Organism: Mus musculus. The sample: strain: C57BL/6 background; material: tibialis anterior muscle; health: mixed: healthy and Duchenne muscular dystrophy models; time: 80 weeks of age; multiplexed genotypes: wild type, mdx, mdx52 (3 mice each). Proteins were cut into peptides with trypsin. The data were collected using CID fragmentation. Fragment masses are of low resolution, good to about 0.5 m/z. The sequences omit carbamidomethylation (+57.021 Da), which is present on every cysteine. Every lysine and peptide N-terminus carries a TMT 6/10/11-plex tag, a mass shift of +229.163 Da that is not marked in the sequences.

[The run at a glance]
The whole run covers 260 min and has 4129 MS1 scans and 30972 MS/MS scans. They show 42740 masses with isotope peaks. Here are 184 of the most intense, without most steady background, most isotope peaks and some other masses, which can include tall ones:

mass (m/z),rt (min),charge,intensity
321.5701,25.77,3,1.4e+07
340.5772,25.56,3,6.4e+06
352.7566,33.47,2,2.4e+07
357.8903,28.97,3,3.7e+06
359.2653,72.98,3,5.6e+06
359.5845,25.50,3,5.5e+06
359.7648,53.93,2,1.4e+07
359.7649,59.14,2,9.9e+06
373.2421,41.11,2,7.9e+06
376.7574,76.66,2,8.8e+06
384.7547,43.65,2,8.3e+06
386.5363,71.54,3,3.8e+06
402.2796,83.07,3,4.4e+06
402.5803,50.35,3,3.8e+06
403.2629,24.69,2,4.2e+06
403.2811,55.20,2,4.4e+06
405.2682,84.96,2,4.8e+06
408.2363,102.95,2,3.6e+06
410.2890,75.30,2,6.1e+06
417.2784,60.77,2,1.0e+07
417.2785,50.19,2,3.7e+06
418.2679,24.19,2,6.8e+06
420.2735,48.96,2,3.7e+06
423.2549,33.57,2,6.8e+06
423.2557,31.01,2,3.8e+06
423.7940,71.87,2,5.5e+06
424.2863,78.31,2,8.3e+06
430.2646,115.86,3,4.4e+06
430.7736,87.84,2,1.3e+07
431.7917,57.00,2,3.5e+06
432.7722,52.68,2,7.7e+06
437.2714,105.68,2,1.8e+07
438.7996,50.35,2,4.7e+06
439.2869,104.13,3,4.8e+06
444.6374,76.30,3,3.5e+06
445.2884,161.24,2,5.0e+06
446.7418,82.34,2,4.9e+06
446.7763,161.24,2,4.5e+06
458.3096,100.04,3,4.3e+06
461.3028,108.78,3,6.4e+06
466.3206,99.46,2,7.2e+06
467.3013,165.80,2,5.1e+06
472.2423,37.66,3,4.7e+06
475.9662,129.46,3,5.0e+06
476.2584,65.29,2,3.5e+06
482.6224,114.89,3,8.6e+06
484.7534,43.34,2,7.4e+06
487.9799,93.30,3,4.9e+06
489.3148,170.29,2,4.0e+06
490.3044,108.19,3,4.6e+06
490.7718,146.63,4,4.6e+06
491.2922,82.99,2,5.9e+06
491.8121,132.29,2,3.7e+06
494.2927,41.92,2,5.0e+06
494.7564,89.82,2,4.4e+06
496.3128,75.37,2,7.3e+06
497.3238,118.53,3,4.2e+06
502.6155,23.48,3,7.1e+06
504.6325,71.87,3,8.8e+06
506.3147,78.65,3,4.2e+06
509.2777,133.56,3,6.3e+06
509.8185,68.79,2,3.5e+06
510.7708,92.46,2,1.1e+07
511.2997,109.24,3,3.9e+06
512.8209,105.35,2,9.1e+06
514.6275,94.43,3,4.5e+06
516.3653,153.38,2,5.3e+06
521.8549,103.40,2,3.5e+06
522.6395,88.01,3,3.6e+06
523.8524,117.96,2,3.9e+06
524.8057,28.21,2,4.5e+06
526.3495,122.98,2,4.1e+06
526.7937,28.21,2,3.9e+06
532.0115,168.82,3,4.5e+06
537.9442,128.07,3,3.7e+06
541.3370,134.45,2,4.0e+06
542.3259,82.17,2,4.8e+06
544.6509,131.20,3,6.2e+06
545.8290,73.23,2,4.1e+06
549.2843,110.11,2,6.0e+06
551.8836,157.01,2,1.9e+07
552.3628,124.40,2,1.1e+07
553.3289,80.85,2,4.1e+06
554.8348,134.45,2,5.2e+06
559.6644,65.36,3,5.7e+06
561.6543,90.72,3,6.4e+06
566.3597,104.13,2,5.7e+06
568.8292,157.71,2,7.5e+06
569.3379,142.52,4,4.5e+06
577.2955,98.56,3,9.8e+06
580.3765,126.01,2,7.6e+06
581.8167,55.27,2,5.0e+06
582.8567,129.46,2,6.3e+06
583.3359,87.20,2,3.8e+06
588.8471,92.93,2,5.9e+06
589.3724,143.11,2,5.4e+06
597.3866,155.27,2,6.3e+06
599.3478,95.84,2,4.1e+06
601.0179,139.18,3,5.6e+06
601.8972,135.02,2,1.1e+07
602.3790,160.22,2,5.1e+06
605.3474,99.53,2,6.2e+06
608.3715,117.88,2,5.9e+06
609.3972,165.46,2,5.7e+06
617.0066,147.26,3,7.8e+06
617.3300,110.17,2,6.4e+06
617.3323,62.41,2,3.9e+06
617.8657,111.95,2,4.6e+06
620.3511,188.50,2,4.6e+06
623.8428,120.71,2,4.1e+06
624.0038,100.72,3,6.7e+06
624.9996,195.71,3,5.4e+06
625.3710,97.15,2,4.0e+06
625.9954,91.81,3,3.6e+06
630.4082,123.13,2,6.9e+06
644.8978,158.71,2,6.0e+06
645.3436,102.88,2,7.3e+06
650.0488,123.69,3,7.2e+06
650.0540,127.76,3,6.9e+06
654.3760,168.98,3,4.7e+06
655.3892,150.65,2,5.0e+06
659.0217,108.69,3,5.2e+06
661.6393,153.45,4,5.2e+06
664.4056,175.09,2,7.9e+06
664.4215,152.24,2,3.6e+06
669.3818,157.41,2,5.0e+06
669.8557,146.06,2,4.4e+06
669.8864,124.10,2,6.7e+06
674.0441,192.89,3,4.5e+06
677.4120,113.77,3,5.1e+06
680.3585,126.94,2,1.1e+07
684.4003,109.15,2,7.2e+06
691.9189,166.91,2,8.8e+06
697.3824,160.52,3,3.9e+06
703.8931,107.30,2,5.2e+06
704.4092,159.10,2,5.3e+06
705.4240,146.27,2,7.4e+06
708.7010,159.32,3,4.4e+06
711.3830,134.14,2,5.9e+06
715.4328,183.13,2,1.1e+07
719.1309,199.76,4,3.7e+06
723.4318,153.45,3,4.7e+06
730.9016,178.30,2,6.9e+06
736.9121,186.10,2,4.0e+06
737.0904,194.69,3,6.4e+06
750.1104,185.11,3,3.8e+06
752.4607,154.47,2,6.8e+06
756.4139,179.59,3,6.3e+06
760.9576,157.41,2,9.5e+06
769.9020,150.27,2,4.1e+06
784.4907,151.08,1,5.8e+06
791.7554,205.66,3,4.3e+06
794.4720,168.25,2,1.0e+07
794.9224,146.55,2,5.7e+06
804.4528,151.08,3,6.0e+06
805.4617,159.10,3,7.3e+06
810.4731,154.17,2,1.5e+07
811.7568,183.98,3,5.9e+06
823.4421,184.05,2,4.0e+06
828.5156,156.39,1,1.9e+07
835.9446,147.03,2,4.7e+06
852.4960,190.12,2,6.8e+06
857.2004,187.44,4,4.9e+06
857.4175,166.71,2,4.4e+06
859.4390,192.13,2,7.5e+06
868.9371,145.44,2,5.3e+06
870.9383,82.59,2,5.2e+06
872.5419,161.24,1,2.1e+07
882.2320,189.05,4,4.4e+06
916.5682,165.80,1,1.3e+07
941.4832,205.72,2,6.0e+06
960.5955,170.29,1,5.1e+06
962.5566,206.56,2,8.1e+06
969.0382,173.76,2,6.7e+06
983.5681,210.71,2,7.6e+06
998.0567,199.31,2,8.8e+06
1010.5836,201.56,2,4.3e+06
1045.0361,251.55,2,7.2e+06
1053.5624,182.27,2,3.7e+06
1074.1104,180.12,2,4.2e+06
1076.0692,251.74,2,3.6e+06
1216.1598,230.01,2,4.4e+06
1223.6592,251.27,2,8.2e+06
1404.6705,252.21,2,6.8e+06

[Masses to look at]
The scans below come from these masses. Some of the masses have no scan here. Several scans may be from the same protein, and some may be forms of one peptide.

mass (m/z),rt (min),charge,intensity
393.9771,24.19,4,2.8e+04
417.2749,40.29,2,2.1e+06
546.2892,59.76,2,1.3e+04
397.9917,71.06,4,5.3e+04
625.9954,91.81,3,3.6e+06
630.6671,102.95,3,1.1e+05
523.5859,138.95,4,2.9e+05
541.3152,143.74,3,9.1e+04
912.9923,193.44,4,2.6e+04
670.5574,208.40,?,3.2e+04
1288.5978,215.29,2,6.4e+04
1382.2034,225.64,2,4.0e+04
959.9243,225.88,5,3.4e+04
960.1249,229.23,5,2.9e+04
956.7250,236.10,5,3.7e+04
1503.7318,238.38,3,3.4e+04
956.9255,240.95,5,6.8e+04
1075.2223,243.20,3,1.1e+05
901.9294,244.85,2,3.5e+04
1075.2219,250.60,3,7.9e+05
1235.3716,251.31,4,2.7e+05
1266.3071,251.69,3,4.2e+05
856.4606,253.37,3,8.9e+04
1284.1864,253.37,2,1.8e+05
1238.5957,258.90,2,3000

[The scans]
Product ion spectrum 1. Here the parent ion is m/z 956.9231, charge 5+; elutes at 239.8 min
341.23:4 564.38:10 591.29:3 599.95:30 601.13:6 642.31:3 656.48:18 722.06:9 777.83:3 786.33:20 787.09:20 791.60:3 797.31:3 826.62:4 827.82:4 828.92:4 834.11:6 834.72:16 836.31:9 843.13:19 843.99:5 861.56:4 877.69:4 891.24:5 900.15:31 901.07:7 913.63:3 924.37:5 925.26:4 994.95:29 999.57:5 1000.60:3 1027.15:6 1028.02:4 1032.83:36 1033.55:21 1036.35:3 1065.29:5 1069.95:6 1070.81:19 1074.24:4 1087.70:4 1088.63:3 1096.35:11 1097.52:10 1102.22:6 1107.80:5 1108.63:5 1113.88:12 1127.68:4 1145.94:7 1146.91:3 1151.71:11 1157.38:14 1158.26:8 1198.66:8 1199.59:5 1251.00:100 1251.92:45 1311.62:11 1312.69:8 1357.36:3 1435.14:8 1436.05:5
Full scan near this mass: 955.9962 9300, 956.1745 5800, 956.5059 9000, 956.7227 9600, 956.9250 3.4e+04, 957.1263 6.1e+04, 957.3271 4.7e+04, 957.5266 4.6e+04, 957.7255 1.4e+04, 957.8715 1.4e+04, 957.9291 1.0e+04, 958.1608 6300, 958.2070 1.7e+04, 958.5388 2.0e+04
Ranked matches:
1. HLEGMSDQAIMELNLPTGIPIVYELDQNLKPTKPMR with an M+1 precursor (prob. 0.50)
2. HLEGMSDQAIMELNLPTGIPIVYELDQN(+0.98)LKPTKPMR (prob. 0.20)
3. HLEGMSDQAIMELNLPTGIPIVYELDQ(+0.98)NLKPTKPMR (prob. 0.10)
4. HLEGMSDQAIMELN(+0.98)LPTGIPIVYELDQNLKPTKPMR (prob. 0.10)
5. anything else (prob. 0.10)
Protein: Phosphoglycerate mutase 2 (Pgam2, O70250)
Matched peaks for the first candidate:
m/z 861.56: y5
m/z 836.31: y10++
m/z 1096.35: y14++
m/z 1251.00: y17++
m/z 994.95: y22+++
m/z 1032.83: y23+++
m/z 1157.38: y26+++
m/z 797.31: b5
m/z 999.57: b7
m/z 1127.68: b8
m/z 564.38: b8++
m/z 1198.66: b9
m/z 599.95: b9++
m/z 1311.62: b10
m/z 656.48: b10++
m/z 722.06: b11++
m/z 786.33: b12++
m/z 843.13: b13++
m/z 900.15: b14++
m/z 1000.60: b7 isotope
m/z 1199.59: b9 isotope
m/z 1312.69: b10 isotope

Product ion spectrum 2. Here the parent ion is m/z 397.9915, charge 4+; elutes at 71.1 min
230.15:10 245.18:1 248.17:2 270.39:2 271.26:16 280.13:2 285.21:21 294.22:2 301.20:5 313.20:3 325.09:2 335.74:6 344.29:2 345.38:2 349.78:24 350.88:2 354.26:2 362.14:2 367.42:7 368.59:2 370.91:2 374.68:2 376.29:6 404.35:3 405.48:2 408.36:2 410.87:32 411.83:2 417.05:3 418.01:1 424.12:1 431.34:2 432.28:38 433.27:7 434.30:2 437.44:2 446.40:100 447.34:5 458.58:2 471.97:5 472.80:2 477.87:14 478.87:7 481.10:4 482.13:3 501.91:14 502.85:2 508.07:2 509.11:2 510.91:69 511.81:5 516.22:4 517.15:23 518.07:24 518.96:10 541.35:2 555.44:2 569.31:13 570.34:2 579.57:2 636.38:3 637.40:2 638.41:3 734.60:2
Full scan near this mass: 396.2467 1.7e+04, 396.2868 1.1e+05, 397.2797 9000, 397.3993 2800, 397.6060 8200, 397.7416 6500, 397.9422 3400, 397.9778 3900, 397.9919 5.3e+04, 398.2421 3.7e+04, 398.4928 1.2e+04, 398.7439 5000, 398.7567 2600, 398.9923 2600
Ranked matches:
1. AMHEASKK (prob. 0.99)
Protein: Myc box-dependent-interacting protein 1 (Bin1, O08539)
Matched peaks:
m/z 376.29: y1
m/z 410.87: y3++
m/z 446.40: y4++
m/z 510.91: y5++
m/z 579.57: y6++
m/z 301.20: b1
m/z 432.28: b2
m/z 569.31: b3
m/z 285.21: b3++
m/z 349.78: b4++
m/z 501.91: y5-H2O++
m/z 404.35: a2
m/z 433.27: b2 isotope
m/z 570.34: b3 isotope

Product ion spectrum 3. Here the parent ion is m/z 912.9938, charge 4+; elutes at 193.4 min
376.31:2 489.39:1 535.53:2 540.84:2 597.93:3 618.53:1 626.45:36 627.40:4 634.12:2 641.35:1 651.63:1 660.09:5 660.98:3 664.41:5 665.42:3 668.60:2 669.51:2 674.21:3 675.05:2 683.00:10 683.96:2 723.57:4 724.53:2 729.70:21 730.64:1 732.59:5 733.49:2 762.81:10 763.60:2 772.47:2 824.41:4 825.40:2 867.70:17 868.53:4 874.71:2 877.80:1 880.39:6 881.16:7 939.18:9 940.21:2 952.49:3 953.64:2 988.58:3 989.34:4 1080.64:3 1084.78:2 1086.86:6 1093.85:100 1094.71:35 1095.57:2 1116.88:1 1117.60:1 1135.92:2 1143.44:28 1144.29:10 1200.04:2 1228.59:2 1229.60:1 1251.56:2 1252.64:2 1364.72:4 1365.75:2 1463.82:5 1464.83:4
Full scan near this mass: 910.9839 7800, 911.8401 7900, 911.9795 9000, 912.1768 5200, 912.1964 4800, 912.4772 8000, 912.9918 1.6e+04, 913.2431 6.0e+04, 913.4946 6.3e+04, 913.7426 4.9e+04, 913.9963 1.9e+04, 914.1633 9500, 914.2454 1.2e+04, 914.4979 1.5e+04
Ranked matches:
1. YASICQQNGIVPIVE(+14.02)PEILPDGDHDLKR (prob. 0.30)
2. YASICQQNGIVPIVEPE(+14.02)ILPDGDHDLKR (prob. 0.05)
3. anything else (prob. 0.65)
Protein: Fructose-bisphosphate aldolase A (Aldoa, P05064) (or a close relative), if the peptide is right
Matched peaks for the first candidate:
m/z 535.53: y7++
m/z 867.70: y13++
m/z 939.18: y14++
m/z 988.58: y15++
m/z 1093.85: y17++
m/z 729.70: y17+++
m/z 1143.44: y18++
m/z 762.81: y18+++
m/z 664.41: b4
m/z 824.41: b5
m/z 952.49: b6
m/z 1080.64: b7
m/z 1364.72: b10
m/z 683.00: b10++
m/z 1463.82: b11
m/z 1084.78: y17-H2O++
m/z 626.45: y14+++ or b9++
m/z 825.40: b5 isotope
m/z 953.64: b6 isotope
m/z 1365.75: b10 isotope
m/z 1464.83: b11 isotope

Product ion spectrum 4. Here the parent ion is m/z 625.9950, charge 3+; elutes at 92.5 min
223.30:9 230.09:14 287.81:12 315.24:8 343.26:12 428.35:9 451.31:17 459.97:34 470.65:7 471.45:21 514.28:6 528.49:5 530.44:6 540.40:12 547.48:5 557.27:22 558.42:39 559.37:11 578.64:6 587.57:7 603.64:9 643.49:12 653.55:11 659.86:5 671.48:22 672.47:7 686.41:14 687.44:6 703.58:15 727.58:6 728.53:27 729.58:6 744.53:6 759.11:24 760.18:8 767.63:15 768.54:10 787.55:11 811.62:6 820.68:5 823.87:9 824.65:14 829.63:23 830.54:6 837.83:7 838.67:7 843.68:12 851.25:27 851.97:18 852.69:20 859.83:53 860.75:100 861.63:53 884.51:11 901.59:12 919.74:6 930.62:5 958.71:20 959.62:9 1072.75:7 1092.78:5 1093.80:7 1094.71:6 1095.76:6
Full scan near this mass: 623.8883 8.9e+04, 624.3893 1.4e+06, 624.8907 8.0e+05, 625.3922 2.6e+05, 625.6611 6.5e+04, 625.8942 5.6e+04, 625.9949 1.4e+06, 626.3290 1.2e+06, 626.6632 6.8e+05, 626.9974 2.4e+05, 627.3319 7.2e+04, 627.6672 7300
Ranked matches:
1. LQSIGTENTEENRR (prob. 0.99)
Protein: Fructose-bisphosphate aldolase A (Aldoa, P05064)
Matched peaks:
m/z 223.30: y3++
m/z 287.81: y4++
m/z 459.97: y7++
m/z 603.64: y10++
m/z 659.86: y11++
m/z 767.63: y13++
m/z 343.26: b1
m/z 471.45: b2
m/z 558.42: b3
m/z 671.48: b4
m/z 728.53: b5
m/z 829.63: b6
m/z 958.71: b7
m/z 1072.75: b8
m/z 587.57: b9++
m/z 428.35: y3-NH3
m/z 686.41: y5-NH3
m/z 787.55: y6-NH3
m/z 540.40: b3-H2O
m/z 653.55: b4-H2O
m/z 811.62: b6-H2O
m/z 530.44: a3
m/z 703.58: y12++ or y5
m/z 559.37: b3 isotope
m/z 672.47: b4 isotope
m/z 687.44: y5-NH3 isotope
m/z 729.58: b5 isotope
m/z 830.54: b6 isotope
m/z 959.62: b7 isotope

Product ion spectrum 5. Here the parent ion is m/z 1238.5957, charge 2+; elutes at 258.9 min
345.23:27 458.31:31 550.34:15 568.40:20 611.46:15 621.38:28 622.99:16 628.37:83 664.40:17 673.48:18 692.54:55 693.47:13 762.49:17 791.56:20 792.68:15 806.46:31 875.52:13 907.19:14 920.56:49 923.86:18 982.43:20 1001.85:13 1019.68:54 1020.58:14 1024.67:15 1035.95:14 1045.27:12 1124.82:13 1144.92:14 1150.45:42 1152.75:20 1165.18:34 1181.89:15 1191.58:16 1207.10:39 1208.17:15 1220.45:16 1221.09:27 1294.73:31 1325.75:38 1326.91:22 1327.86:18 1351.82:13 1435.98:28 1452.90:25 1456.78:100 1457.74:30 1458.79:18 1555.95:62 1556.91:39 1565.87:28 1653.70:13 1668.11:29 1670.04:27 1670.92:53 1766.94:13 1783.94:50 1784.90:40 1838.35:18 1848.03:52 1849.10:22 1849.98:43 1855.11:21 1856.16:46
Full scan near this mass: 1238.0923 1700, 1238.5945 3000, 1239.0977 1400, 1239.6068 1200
Ranked matches: unassigned

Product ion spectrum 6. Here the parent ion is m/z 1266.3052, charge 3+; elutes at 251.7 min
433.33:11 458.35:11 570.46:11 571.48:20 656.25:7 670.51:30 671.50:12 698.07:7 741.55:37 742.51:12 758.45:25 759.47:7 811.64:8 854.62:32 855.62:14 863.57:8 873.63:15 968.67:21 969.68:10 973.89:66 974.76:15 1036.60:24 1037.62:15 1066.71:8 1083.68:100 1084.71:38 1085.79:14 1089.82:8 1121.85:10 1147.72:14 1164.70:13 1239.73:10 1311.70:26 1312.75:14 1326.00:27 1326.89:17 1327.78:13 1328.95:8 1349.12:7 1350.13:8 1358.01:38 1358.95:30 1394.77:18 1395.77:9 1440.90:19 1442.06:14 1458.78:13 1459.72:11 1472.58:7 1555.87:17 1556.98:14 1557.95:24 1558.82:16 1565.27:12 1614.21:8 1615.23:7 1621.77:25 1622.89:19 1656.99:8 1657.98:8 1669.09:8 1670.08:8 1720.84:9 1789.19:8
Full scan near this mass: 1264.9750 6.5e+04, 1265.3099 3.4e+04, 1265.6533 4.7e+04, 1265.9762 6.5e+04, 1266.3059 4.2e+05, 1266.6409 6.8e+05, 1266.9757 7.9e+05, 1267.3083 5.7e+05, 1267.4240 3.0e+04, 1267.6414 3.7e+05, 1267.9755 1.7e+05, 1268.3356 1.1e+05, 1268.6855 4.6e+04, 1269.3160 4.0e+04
Ranked matches:
1. VEIVAINDPFIDLNYMVYM(+15.99)FQYDSTHGK (prob. 0.98)
Protein: Glyceraldehyde-3-phosphate dehydrogenase (Gapdh, P16858)
Matched peaks:
m/z 433.33: y2
m/z 570.46: y3
m/z 671.50: y4
m/z 758.45: y5
m/z 873.63: y6
m/z 1036.60: y7
m/z 1164.70: y8
m/z 1311.70: y9
m/z 656.25: y9++
m/z 1458.78: y10
m/z 1621.77: y11
m/z 811.64: y11++
m/z 1720.84: y12
m/z 1121.85: y16++
m/z 1358.01: y20++
m/z 1472.58: y22++
m/z 458.35: b2
m/z 571.48: b3
m/z 670.51: b4
m/z 741.55: b5
m/z 854.62: b6
m/z 968.67: b7
m/z 1083.68: b8
m/z 1440.90: b11
m/z 1555.87: b12
m/z 1669.09: b13
m/z 973.89: b15++
m/z 1147.72: y8-NH3
m/z 1066.71: b8-NH3
m/z 1614.21: b25++ or y25++
m/z 742.51: b5 isotope
m/z 759.47: y5 isotope
m/z 855.62: b6 isotope
m/z 969.68: b7 isotope
m/z 1037.62: y7 isotope
m/z 1084.71: b8 isotope
m/z 1312.75: y9 isotope
m/z 1442.06: b11 isotope
m/z 1459.72: y10 isotope
m/z 1556.98: b12 isotope
m/z 1622.89: y11 isotope
m/z 1670.08: b13 isotope

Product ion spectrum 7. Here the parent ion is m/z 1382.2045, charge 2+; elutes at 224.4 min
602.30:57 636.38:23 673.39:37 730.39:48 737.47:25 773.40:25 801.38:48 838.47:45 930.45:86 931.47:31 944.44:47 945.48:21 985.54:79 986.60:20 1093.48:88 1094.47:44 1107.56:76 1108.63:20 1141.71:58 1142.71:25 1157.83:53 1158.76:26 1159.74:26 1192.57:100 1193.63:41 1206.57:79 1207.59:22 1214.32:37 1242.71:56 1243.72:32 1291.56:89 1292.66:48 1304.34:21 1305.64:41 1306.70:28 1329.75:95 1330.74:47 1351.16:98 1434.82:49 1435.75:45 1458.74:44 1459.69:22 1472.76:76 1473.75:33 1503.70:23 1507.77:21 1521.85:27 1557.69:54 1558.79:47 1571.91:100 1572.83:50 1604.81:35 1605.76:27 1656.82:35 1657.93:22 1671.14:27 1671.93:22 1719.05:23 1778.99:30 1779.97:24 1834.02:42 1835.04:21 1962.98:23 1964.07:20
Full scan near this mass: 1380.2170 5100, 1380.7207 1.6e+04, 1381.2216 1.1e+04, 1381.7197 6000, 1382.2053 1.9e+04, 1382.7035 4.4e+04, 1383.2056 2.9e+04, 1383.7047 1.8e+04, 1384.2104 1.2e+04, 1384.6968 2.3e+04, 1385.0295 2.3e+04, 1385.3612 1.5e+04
Ranked matches:
1. WGEAGAEYVVE(+14.02)STGVFTTMEK (prob. 0.60)
2. WGEAGAE(+14.02)YVVESTGVFTTMEK (prob. 0.25)
3. anything else (prob. 0.15)
Protein: Glyceraldehyde-3-phosphate dehydrogenase (Gapdh, P16858)
Matched peaks for the first candidate:
m/z 636.38: y3
m/z 737.47: y4
m/z 838.47: y5
m/z 985.54: y6
m/z 1141.71: y8
m/z 1242.71: y9
m/z 1329.75: y10
m/z 1472.76: y11
m/z 1571.91: y12
m/z 1834.02: y14
m/z 1962.98: y15
m/z 602.30: b3
m/z 673.39: b4
m/z 730.39: b5
m/z 801.38: b6
m/z 930.45: b7
m/z 1093.48: b8
m/z 1192.57: b9
m/z 1291.56: b10
m/z 1434.82: b11
m/z 1521.85: b12
m/z 1778.99: b15
m/z 1503.70: b12-H2O
m/z 1604.81: b13-H2O
m/z 773.40: a6
m/z 931.47: b7 isotope
m/z 986.60: y6 isotope
m/z 1094.47: b8 isotope
m/z 1142.71: y8 isotope
m/z 1193.63: b9 isotope
m/z 1243.72: y9 isotope
m/z 1292.66: b10 isotope
m/z 1330.74: y10 isotope
m/z 1435.75: b11 isotope
m/z 1473.75: y11 isotope
m/z 1572.83: y12 isotope
m/z 1605.76: b13-H2O isotope
m/z 1779.97: b15 isotope
m/z 1835.04: y14 isotope
m/z 1964.07: y15 isotope

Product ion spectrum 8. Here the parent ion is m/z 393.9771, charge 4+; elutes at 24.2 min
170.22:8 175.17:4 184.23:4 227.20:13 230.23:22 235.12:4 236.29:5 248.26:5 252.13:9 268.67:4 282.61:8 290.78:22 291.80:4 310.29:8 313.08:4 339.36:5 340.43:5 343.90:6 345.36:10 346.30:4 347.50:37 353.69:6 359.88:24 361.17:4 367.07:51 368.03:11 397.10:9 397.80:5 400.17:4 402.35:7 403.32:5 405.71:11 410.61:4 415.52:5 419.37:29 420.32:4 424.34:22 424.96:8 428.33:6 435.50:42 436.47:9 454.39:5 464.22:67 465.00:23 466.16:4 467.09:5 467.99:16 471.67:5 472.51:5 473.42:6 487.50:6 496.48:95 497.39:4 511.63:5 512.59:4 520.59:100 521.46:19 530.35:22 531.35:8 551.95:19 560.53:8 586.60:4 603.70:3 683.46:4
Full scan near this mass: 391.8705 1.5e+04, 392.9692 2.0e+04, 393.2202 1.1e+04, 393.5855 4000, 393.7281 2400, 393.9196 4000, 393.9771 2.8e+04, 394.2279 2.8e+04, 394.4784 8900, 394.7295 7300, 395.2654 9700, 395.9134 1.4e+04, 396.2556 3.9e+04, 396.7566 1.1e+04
Ranked matches:
1. HSQGSEVSRK (prob. 0.99)
Protein: Myomesin-1 (Myom1, Q62234)
Matched peaks:
m/z 359.88: y4++
m/z 424.34: y5++
m/z 467.99: y6++
m/z 496.48: y7++
m/z 367.07: b1
m/z 454.39: b2
m/z 419.37: b6-H2O++
m/z 368.03: b1 isotope

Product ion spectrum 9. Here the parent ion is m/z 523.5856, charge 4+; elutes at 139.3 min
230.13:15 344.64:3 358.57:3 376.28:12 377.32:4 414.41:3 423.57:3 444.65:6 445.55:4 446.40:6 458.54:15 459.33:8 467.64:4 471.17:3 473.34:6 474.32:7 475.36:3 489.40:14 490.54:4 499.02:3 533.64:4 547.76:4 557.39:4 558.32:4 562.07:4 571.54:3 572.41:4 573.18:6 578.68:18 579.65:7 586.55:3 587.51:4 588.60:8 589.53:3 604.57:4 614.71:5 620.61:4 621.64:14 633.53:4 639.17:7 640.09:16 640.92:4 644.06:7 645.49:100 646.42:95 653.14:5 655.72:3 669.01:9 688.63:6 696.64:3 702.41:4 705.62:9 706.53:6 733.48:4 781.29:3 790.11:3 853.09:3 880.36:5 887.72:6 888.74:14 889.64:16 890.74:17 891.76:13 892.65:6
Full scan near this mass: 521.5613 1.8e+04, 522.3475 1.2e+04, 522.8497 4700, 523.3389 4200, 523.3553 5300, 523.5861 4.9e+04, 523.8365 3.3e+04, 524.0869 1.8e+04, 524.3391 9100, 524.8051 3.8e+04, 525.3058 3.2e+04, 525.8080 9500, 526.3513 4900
Ranked matches:
1. VGFLSSLLPQSKK (prob. 0.65)
2. DELNWKKLK with an M+1 precursor (prob. 0.05)
3. anything else (prob. 0.30)
Protein: WD repeat-containing protein 91 (Wdr91, Q7TMQ7), if the peptide is right
Matched peaks for the first candidate:
m/z 376.28: y1
m/z 458.54: b7-H2O++
m/z 377.32: y1 isotope

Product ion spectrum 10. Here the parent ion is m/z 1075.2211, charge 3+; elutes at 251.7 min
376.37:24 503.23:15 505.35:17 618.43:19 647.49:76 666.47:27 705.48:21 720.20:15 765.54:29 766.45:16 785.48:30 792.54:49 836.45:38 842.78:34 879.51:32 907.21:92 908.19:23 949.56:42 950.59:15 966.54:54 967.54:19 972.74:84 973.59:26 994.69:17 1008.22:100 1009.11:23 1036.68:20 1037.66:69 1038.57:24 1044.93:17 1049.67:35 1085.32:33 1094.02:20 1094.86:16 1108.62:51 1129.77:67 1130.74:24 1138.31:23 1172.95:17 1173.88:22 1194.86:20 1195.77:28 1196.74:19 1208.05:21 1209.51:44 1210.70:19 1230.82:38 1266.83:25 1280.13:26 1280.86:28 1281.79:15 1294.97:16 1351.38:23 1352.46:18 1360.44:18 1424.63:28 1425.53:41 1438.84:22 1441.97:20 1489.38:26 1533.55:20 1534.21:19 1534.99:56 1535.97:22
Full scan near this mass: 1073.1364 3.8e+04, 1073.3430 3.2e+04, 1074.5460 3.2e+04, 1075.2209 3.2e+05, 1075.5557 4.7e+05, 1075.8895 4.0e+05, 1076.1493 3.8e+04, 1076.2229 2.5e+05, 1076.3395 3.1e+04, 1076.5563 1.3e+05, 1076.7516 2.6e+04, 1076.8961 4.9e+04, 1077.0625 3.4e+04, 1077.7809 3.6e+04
Ranked matches:
1. LENHLATQASNSHITPQDLSMAMQK (prob. 0.99)
Protein: Nucleoporin p58/p45 (Nup58, Q8R332)
Matched peaks:
m/z 376.37: y1
m/z 1037.66: y7
m/z 1280.86: y9
m/z 1044.93: y17++
m/z 1108.62: y18++
m/z 1194.86: y20++
m/z 836.45: b5
m/z 972.74: b16++
m/z 1036.68: b17++
m/z 1094.02: b18++
m/z 1424.63: b24++
m/z 1038.57: y7 isotope
m/z 1281.79: y9 isotope

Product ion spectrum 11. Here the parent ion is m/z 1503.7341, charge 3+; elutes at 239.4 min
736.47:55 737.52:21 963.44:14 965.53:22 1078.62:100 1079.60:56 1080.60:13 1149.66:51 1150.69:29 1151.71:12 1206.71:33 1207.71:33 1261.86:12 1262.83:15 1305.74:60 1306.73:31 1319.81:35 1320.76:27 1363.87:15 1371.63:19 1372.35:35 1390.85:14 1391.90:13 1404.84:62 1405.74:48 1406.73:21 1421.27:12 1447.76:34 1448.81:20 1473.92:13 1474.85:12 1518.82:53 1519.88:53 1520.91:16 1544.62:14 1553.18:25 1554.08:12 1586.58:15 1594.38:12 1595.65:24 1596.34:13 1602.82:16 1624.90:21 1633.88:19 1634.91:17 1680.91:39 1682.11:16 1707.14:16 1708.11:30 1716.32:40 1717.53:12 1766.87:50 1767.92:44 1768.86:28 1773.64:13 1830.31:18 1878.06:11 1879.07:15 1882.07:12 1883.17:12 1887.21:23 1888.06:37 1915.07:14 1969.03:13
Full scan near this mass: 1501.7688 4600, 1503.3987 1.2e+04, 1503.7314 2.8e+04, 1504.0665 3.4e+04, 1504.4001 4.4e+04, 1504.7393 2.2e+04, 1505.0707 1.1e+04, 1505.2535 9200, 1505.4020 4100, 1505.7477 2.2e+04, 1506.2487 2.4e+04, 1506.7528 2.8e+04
Ranked matches:
1. GILGYTEDQVVSCDFNSN(+0.98)SHSSTFDAGAGIALNDNFVK (prob. 0.40)
2. GILGYTEDQVVSCDFN(+0.98)SNSHSSTFDAGAGIALNDNFVK (prob. 0.30)
3. anything else (prob. 0.30)
Protein: Glyceraldehyde-3-phosphate dehydrogenase (Gapdh, P16858), if the peptide is right
Matched peaks for the first candidate:
m/z 736.47: y4
m/z 965.53: y6
m/z 1149.66: y8
m/z 1262.83: y9
m/z 1319.81: y10
m/z 1390.85: y11
m/z 1447.76: y12
m/z 1518.82: y13
m/z 1633.88: y14
m/z 1882.07: y16
m/z 1969.03: y17
m/z 1372.35: y24++
m/z 1553.18: y27++
m/z 1602.82: y28++
m/z 963.44: b7
m/z 1206.71: b9
m/z 1305.74: b10
m/z 1404.84: b11
m/z 1766.87: b14
m/z 1595.65: b28++
m/z 1680.91: b30++
m/z 1078.62: y7 or b8
m/z 1716.32: y30++ or b31++
m/z 1830.31: b33++ or y32-NH3++
m/z 737.52: y4 isotope
m/z 1150.69: y8 isotope
m/z 1306.73: b10 isotope
m/z 1320.76: y10 isotope
m/z 1391.90: y11 isotope
m/z 1405.74: b11 isotope
m/z 1448.81: y12 isotope
m/z 1519.88: y13 isotope
m/z 1634.91: y14 isotope
m/z 1767.92: b14 isotope
m/z 1883.17: y16 isotope

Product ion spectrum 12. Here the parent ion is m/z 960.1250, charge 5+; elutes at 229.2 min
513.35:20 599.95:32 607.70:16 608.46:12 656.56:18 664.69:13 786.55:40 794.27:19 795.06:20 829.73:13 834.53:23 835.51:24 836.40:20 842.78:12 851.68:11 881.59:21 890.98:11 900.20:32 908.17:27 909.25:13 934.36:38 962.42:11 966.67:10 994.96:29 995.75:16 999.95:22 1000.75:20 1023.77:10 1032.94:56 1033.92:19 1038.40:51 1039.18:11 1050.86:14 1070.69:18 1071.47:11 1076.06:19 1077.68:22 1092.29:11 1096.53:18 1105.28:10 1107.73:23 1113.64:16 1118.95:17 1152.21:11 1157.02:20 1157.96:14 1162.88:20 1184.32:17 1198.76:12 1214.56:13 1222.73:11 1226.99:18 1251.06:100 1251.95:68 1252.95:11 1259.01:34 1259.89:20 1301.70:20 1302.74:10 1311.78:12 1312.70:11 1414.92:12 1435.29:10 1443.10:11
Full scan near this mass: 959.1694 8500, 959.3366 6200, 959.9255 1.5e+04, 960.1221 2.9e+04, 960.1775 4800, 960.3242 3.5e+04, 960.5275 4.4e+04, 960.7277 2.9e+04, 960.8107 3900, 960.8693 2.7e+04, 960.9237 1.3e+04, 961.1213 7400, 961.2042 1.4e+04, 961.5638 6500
Ranked matches:
1. HLEGM(+15.99)SDQAIMELNLPTGIPIVYELDQN(+0.98)LKPTKPMR (prob. 0.25)
2. HLEGM(+15.99)SDQAIMELNLPTGIPIVYELDQNLKPTKPMR with an M+1 precursor (prob. 0.15)
3. HLEGMSDQAIMELNLP(+15.99)TGIPIVYELDQNLKPTKPMR with an M+1 precursor (prob. 0.10)
4. HLEGMSDQAIM(+15.99)ELNLPTGIPIVYELDQNLKPTKPMR with an M+1 precursor (prob. 0.10)
5. anything else (prob. 0.40)
Protein: Phosphoglycerate mutase 2 (Pgam2, O70250), if the peptide is right
Matched peaks for the first candidate:
m/z 1435.29: y21++
m/z 1032.94: y23+++
m/z 900.20: b6
m/z 1214.56: b9
m/z 908.17: b14++
m/z 1092.29: b18++

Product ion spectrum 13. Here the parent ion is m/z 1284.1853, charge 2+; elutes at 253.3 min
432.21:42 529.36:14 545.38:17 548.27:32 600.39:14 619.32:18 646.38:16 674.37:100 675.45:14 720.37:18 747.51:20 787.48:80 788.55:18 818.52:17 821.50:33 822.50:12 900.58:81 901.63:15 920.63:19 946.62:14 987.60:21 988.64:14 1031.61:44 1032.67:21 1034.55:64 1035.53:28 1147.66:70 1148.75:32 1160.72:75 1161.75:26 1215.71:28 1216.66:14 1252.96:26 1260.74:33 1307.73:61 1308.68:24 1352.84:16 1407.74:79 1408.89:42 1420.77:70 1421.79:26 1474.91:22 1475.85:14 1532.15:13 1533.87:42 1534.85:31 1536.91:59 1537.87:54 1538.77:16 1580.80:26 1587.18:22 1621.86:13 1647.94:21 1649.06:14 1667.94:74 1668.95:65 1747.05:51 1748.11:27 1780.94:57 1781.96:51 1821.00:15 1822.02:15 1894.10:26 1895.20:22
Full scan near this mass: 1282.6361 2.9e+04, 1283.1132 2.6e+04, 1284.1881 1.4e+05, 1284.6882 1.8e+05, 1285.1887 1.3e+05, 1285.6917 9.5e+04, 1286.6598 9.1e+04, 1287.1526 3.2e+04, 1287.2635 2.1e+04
Ranked matches:
1. SDIEILMEFLLNVTTAPEFR (prob. 0.99)
Protein: Cytochrome b-c1 complex subunit 2, mitochondrial (Uqcrc2, Q9DB77)
Matched peaks:
m/z 548.27: y4
m/z 619.32: y5
m/z 720.37: y6
m/z 821.50: y7
m/z 920.63: y8
m/z 1034.55: y9
m/z 1147.66: y10
m/z 1260.74: y11
m/z 1407.74: y12
m/z 1536.91: y13
m/z 1667.94: y14
m/z 1780.94: y15
m/z 1894.10: y16
m/z 432.21: b2
m/z 545.38: b3
m/z 674.37: b4
m/z 787.48: b5
m/z 900.58: b6
m/z 1031.61: b7
m/z 1160.72: b8
m/z 1307.73: b9
m/z 1420.77: b10
m/z 1533.87: b11
m/z 1647.94: b12
m/z 1747.05: b13
m/z 646.38: a4
m/z 675.45: b4 isotope
m/z 788.55: b5 isotope
m/z 822.50: y7 isotope
m/z 901.63: b6 isotope
m/z 1032.67: b7 isotope
m/z 1035.53: y9 isotope
m/z 1148.75: y10 isotope
m/z 1161.75: b8 isotope
m/z 1308.68: b9 isotope
m/z 1408.89: y12 isotope
m/z 1421.79: b10 isotope
m/z 1534.85: b11 isotope
m/z 1537.87: y13 isotope
m/z 1649.06: b12 isotope
m/z 1668.95: y14 isotope
m/z 1748.11: b13 isotope
m/z 1781.96: y15 isotope
m/z 1895.20: y16 isotope

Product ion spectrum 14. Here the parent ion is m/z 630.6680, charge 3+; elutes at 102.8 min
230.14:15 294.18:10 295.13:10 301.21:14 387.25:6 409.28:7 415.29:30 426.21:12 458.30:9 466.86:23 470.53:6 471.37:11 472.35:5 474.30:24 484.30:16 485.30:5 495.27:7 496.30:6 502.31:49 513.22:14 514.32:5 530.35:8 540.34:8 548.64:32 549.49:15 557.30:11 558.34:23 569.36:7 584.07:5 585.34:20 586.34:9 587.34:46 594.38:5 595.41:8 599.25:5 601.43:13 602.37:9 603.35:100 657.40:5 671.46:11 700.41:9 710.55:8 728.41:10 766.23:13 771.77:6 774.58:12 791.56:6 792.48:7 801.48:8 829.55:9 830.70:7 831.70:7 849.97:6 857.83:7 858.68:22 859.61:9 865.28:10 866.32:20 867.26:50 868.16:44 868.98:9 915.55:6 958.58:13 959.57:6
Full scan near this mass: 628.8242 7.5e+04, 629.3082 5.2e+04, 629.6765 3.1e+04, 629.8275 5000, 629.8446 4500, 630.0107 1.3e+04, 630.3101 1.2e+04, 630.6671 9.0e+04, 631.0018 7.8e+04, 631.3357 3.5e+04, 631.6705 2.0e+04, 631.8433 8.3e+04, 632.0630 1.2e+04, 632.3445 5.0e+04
Ranked matches: not identified

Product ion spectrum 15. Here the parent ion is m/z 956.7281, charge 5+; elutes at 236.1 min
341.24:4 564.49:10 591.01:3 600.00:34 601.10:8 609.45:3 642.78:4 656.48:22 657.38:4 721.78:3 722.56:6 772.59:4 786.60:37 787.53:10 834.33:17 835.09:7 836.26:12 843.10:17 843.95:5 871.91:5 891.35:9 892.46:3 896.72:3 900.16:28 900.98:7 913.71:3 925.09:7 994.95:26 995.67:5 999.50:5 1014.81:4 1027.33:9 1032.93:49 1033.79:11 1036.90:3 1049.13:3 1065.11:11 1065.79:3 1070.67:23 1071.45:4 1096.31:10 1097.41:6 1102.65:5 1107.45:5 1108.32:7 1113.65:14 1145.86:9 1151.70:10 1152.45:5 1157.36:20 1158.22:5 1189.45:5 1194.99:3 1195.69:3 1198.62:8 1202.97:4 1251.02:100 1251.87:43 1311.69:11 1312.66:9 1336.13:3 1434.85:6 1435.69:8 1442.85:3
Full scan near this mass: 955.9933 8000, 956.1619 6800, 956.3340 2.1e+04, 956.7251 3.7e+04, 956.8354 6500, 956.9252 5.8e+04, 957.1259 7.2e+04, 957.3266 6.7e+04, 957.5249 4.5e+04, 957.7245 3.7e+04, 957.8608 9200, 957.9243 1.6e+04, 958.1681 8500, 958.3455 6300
Ranked matches:
1. HLEGMSDQAIMELNLPTGIPIVYELDQNLKPTKPMR (prob. 0.99)
Protein: Phosphoglycerate mutase 2 (Pgam2, O70250)
Matched peaks:
m/z 836.26: y10++
m/z 1014.81: y13++
m/z 1096.31: y14++
m/z 1145.86: y15++
m/z 1251.02: y17++
m/z 1434.85: y21++
m/z 994.95: y22+++
m/z 1032.93: y23+++
m/z 1070.67: y24+++
m/z 1113.65: y25+++
m/z 1157.36: y26+++
m/z 609.45: b3
m/z 999.50: b7
m/z 564.49: b8++
m/z 1198.62: b9
m/z 600.00: b9++
m/z 1311.69: b10
m/z 656.48: b10++
m/z 1442.85: b11
m/z 786.60: b12++
m/z 843.10: b13++
m/z 900.16: b14++
m/z 1312.66: b10 isotope

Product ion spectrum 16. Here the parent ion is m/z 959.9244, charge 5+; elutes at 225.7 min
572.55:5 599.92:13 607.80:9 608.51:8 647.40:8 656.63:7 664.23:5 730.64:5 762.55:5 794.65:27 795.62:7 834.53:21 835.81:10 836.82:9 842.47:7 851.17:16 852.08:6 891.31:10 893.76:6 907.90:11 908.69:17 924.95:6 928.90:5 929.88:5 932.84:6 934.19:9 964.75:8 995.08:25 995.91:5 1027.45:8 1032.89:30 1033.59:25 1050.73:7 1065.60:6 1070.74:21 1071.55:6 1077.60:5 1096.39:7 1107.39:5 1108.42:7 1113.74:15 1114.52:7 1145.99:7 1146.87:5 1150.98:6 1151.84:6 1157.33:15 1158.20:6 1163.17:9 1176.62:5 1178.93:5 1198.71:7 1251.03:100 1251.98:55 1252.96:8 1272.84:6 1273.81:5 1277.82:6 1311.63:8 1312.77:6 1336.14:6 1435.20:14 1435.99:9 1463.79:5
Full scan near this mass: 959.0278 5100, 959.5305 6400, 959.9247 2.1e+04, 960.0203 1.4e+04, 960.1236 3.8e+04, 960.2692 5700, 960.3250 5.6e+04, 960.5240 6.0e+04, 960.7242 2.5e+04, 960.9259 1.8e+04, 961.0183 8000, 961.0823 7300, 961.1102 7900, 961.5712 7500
Relative to scan 15, the neutral mass is about 15.98 Da heavier. The peaks in common include that scan's y17++, y21++, y23+++, y24+++, y25+++ and y26+++. Moved by the same mass, divided by the ion's charge: that scan's b9++ to 607.80, b12++ to 794.65, b13++ to 851.17, b14++ to 907.90.
Ranked matches:
1. HLEGM(+15.99)SDQAIMELNLPTGIPIVYELDQNLKPTKPMR (prob. 0.55)
2. HLEGMSDQAIM(+15.99)ELNLPTGIPIVYELDQNLKPTKPMR (prob. 0.35)
Protein: Phosphoglycerate mutase 2 (Pgam2, O70250)
Matched peaks for the first candidate:
m/z 1251.03: y17++
m/z 1435.20: y21++
m/z 1032.89: y23+++
m/z 1070.74: y24+++
m/z 1113.74: y25+++
m/z 1157.33: y26+++
m/z 607.80: b9++
m/z 794.65: b12++
m/z 851.17: b13++
m/z 907.90: b14++
m/z 964.75: b15++

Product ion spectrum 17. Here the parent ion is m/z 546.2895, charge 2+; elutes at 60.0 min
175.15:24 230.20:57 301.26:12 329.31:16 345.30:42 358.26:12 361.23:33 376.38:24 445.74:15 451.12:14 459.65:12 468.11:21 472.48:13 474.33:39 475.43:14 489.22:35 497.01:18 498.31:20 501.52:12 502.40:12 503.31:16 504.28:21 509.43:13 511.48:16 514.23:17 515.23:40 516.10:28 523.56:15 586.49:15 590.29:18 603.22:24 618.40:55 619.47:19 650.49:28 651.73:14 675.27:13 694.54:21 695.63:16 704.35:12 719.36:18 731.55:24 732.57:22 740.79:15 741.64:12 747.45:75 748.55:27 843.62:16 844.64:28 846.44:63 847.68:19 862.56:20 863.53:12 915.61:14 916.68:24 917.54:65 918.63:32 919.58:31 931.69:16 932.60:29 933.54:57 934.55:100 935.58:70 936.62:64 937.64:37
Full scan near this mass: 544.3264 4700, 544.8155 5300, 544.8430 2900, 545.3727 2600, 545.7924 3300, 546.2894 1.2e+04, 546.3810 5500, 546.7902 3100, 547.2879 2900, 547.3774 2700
Ranked matches:
1. MQEEVAR (prob. 0.99)
Protein: Plectin (Plec, Q9QXS1)
Matched peaks:
m/z 175.15: y1
m/z 345.30: y3
m/z 474.33: y4
m/z 603.22: y5
m/z 731.55: y6
m/z 361.23: b1
m/z 489.22: b2
m/z 618.40: b3
m/z 747.45: b4
m/z 846.44: b5
m/z 917.54: b6
m/z 590.29: a3
m/z 475.43: y4 isotope
m/z 619.47: b3 isotope
m/z 748.55: b4 isotope
m/z 918.63: b6 isotope

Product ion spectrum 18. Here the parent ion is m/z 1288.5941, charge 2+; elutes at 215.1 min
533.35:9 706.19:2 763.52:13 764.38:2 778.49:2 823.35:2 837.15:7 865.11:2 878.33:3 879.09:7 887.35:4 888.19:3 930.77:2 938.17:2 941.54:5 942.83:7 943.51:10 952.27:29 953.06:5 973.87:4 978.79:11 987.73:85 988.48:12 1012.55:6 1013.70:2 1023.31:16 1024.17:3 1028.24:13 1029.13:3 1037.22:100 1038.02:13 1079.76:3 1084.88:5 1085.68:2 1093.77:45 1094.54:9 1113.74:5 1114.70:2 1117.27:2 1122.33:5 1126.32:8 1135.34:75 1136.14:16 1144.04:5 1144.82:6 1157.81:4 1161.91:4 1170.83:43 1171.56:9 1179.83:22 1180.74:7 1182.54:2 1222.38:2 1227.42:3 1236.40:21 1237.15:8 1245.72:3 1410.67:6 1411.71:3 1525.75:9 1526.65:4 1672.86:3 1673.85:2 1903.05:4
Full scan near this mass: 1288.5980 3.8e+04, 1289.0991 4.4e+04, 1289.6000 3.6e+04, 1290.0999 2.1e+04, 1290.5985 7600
Ranked matches:
1. TSDMGGYATCHDFTEAVITALS (prob. 0.99)
Protein: Isocitrate dehydrogenase [NAD] subunit, mitochondrial (Idh3b, A0A668KL51)
Matched peaks:
m/z 533.35: b3
m/z 778.49: b6
m/z 941.54: b7
m/z 1012.55: b8
m/z 1410.67: b11
m/z 1525.75: b12
m/z 763.52: b12++
m/z 1672.86: b13
m/z 952.27: b15++
m/z 987.73: b16++
m/z 1037.22: b17++
m/z 1093.77: b18++
m/z 1179.83: b20++
m/z 1236.40: b21++
m/z 1028.24: b17-H2O++
m/z 1135.34: b19-H2O++
m/z 1170.83: b20-H2O++
m/z 1245.72: a10
m/z 1013.70: b8 isotope
m/z 1411.71: b11 isotope
m/z 1526.65: b12 isotope
m/z 1673.85: b13 isotope

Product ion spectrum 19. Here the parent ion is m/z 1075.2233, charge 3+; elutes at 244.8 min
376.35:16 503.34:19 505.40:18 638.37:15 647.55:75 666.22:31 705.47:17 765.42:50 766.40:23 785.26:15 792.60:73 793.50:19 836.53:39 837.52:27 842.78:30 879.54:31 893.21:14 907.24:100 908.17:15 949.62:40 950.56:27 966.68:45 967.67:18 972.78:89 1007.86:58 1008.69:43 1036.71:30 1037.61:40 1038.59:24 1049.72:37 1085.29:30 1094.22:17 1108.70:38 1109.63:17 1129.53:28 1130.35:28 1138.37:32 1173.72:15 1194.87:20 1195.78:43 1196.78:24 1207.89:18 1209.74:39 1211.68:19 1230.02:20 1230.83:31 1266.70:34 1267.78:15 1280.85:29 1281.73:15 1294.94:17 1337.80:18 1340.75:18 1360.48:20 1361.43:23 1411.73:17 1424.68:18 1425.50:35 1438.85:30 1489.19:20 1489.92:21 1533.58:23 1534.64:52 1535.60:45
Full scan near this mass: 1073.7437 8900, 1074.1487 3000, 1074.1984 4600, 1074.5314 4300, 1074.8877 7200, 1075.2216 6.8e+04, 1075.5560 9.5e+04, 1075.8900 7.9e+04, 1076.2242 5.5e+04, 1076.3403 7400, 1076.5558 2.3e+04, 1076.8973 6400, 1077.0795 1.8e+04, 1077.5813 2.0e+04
The same precursor as scan 10, but 7 min earlier. Recurring here: scan 10's b17++, b18++, b24++, y1, y7, y9, y18++ and y20++.
Ranked matches:
1. LENHLATQASNSHITPQDLSMAMQK (prob. 0.98)
Protein: Nucleoporin p58/p45 (Nup58, Q8R332)
Matched peaks:
m/z 376.35: y1
m/z 1037.61: y7
m/z 1280.85: y9
m/z 1108.70: y18++
m/z 1194.87: y20++
m/z 836.53: b5
m/z 1207.89: b9
m/z 972.78: b16++
m/z 1036.71: b17++
m/z 1094.22: b18++
m/z 1424.68: b24++
m/z 1085.29: b18-H2O++
m/z 1294.94: b10 or b22++
m/z 1038.59: y7 isotope
m/z 1281.73: y9 isotope

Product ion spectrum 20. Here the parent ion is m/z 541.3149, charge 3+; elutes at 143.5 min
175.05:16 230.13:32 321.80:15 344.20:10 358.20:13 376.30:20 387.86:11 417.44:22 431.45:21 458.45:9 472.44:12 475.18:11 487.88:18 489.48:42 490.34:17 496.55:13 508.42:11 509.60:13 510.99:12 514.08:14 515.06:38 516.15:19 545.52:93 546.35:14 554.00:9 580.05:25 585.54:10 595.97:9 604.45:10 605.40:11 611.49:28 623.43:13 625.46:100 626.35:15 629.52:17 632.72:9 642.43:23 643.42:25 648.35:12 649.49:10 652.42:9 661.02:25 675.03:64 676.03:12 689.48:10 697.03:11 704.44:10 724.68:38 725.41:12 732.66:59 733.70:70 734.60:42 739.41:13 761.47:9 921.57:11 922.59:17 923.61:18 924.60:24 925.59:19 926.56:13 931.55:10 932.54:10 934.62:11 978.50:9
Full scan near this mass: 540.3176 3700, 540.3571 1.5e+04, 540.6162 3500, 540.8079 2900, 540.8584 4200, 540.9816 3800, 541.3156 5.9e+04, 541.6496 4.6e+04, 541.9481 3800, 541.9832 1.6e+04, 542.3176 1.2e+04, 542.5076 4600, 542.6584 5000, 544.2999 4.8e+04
Ranked matches:
1. FRAERQDNK (prob. 0.35)
2. QASLIRSFSVER (prob. 0.05)
3. anything else (prob. 0.60)
Protein: Smoothelin (Smtn, Q921U8), if the peptide is right
Matched peaks for the first candidate:
m/z 376.30: y1
m/z 605.40: y3
m/z 545.52: y7++
m/z 623.43: y8++
m/z 604.45: b3
m/z 509.60: b6++
m/z 472.44: y2-H2O
m/z 733.70: y4 or b4

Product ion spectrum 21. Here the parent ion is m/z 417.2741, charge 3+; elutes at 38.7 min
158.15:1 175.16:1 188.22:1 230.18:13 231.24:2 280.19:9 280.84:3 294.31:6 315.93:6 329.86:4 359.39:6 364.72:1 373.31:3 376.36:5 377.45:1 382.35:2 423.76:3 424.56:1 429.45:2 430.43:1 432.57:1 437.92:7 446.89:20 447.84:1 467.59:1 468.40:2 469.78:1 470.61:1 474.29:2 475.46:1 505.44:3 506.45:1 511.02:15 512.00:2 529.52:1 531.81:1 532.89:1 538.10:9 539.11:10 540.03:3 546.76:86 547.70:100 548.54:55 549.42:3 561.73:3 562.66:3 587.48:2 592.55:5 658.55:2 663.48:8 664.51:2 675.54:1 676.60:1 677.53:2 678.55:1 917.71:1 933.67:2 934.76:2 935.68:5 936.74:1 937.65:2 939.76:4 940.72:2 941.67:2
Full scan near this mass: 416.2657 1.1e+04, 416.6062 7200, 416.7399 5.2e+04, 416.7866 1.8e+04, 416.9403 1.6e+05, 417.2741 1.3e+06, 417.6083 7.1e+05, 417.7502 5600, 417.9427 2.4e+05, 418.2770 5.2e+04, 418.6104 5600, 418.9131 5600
Ranked matches: unknown

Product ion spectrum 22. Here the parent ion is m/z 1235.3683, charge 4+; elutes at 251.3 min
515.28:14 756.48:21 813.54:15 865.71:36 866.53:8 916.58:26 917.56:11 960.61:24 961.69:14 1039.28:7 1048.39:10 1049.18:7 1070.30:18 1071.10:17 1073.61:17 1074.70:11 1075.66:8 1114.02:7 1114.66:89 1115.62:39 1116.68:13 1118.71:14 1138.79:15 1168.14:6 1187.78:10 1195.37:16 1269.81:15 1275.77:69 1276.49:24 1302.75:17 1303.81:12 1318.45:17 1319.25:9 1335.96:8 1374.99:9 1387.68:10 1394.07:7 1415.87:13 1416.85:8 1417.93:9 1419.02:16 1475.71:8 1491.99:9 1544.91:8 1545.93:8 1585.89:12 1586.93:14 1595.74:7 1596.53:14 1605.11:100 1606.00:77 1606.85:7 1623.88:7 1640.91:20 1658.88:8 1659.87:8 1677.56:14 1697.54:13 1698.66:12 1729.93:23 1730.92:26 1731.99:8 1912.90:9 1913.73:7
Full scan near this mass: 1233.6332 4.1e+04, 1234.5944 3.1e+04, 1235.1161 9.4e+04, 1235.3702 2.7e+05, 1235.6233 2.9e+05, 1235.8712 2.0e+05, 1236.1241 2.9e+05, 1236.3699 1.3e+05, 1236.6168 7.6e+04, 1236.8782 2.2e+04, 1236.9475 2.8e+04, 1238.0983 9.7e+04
Ranked matches:
1. GLDLQGFLNDLENAPEFSIFVLHACAHN(+0.98)PTGTDPTPEQWK (prob. 0.60)
2. GLDLQGFLNDLEN(+0.98)APEFSIFVLHACAHNPTGTDPTPEQWK (prob. 0.15)
3. anything else (prob. 0.25)
Protein: Aspartate aminotransferase, cytoplasmic (Got1, P05201), if the peptide is right
Matched peaks for the first candidate:
m/z 916.58: y5
m/z 1114.66: y7
m/z 1387.68: y10
m/z 1585.89: y12
m/z 1419.02: y23++
m/z 1605.11: y26++
m/z 1475.71: y37+++
m/z 515.28: b3
m/z 756.48: b5
m/z 813.54: b6
m/z 960.61: b7
m/z 1073.61: b8
m/z 1187.78: b9
m/z 1302.75: b10
m/z 1415.87: b11
m/z 1544.91: b12
m/z 1658.88: b13
m/z 1729.93: b14
m/z 865.71: b14++
m/z 1677.56: b28++
m/z 1118.71: b28+++
m/z 1912.90: b33++
m/z 1596.53: y26-H2O++
m/z 1640.91: b13-H2O or y27++
m/z 917.56: y5 isotope
m/z 961.69: b7 isotope
m/z 1074.70: b8 isotope
m/z 1115.62: y7 isotope
m/z 1303.81: b10 isotope
m/z 1416.85: b11 isotope
m/z 1545.93: b12 isotope
m/z 1586.93: y12 isotope
m/z 1659.87: b13 isotope
m/z 1730.92: b14 isotope

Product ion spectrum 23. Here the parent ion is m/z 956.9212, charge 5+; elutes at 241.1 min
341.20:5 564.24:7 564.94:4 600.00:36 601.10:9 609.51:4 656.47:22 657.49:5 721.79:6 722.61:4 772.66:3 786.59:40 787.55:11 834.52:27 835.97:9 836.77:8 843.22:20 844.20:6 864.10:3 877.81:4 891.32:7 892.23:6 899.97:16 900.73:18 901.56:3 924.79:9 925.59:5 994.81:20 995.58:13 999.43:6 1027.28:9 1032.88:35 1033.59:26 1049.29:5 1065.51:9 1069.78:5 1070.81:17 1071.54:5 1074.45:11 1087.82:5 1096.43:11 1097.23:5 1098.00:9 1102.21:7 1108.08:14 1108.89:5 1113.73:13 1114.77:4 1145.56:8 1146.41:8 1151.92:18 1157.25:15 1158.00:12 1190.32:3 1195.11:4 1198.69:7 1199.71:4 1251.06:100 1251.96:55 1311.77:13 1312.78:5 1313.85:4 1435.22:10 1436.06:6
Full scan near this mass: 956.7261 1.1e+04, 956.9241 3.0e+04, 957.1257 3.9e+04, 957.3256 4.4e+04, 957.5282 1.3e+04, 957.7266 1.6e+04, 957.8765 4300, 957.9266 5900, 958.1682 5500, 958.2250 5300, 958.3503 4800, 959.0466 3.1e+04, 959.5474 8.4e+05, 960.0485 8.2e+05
Ranked matches:
1. HLEGMSDQAIMELNLPTGIPIVYELDQN(+0.98)LKPTKPMR (prob. 0.35)
2. HLEGMSDQAIMELNLPTGIPIVYELDQNLKPTKPMR with an M+1 precursor (prob. 0.15)
3. HLEGMSDQAIMELNLPTGIPIVYELDQ(+0.98)NLKPTKPMR (prob. 0.10)
4. HLEGMSDQAIMELN(+0.98)LPTGIPIVYELDQNLKPTKPMR (prob. 0.05)
5. anything else (prob. 0.35)
Protein: Phosphoglycerate mutase 2 (Pgam2, O70250), if the peptide is right
Matched peaks for the first candidate:
m/z 772.66: y9++
m/z 1251.06: y17++
m/z 1435.22: y21++
m/z 1032.88: y23+++
m/z 1070.81: y24+++
m/z 1113.73: y25+++
m/z 1195.11: y27+++
m/z 609.51: b3
m/z 999.43: b7
m/z 564.24: b8++
m/z 1198.69: b9
m/z 600.00: b9++
m/z 1311.77: b10
m/z 656.47: b10++
m/z 786.59: b12++
m/z 843.22: b13++
m/z 899.97: b14++
m/z 1199.71: b9 isotope
m/z 1312.78: b10 isotope

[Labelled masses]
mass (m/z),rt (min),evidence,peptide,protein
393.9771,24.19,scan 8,HSQGSEVSRK,Myom1
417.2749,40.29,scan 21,not assigned,-
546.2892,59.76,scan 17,MQEEVAR,Plec
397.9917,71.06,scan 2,AMHEASKK,Bin1
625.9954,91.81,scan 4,LQSIGTENTEENRR,Aldoa
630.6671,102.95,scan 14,not assigned,-
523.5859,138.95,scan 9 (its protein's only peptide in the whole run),VGFLSSLLPQSKK (uncertain),"Wdr91, if the peptide is right (rests on one peptide)"
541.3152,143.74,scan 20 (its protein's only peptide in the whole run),FRAERQDNK (only a guess),"Smtn, if the peptide is right (rests on one peptide)"
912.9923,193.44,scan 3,YASICQQNGIVPIVE(+14.02)PEILPDGDHDLKR (only a guess),"Aldoa (or a close relative), if the peptide is right"
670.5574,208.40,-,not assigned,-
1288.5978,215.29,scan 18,TSDMGGYATCHDFTEAVITALS,Idh3b
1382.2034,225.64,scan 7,WGEAGAEYVVE(+14.02)STGVFTTMEK (site uncertain),Gapdh
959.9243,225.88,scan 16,HLEGM(+15.99)SDQAIMELNLPTGIPIVYELDQNLKPTKPMR (site uncertain),Pgam2
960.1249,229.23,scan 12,HLEGM(+15.99)SDQAIMELNLPTGIPIVYELDQN(+0.98)LKPTKPMR (only a guess),"Pgam2, if the peptide is right"
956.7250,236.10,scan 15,HLEGMSDQAIMELNLPTGIPIVYELDQNLKPTKPMR,Pgam2
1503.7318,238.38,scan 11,GILGYTEDQVVSCDFNSN(+0.98)SHSSTFDAGAGIALNDNFVK (only a guess),"Gapdh, if the peptide is right"
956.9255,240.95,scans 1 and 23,HLEGMSDQAIMELNLPTGIPIVYELDQNLKPTKPMR with an M+1 precursor (modification uncertain),Pgam2
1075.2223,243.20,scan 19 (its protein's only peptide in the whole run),LENHLATQASNSHITPQDLSMAMQK,Nup58 (rests on one peptide)
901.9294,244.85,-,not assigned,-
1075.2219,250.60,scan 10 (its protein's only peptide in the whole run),LENHLATQASNSHITPQDLSMAMQK,Nup58 (rests on one peptide)
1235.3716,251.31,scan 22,GLDLQGFLNDLENAPEFSIFVLHACAHN(+0.98)PTGTDPTPEQWK (uncertain),"Got1, if the peptide is right"
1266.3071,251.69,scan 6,VEIVAINDPFIDLNYMVYM(+15.99)FQYDSTHGK,Gapdh
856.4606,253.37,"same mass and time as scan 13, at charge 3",SDIEILMEFLLNVTTAPEFR,Uqcrc2
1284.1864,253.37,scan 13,SDIEILMEFLLNVTTAPEFR,Uqcrc2
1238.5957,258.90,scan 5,not assigned,-

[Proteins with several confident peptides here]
- Scans 6 and 7: 2 peptides of Glyceraldehyde-3-phosphate dehydrogenase (Gapdh, P16858). These scans cover residues 26-53 and 85-105 of its 333 residues. Scan 11 may belong here too.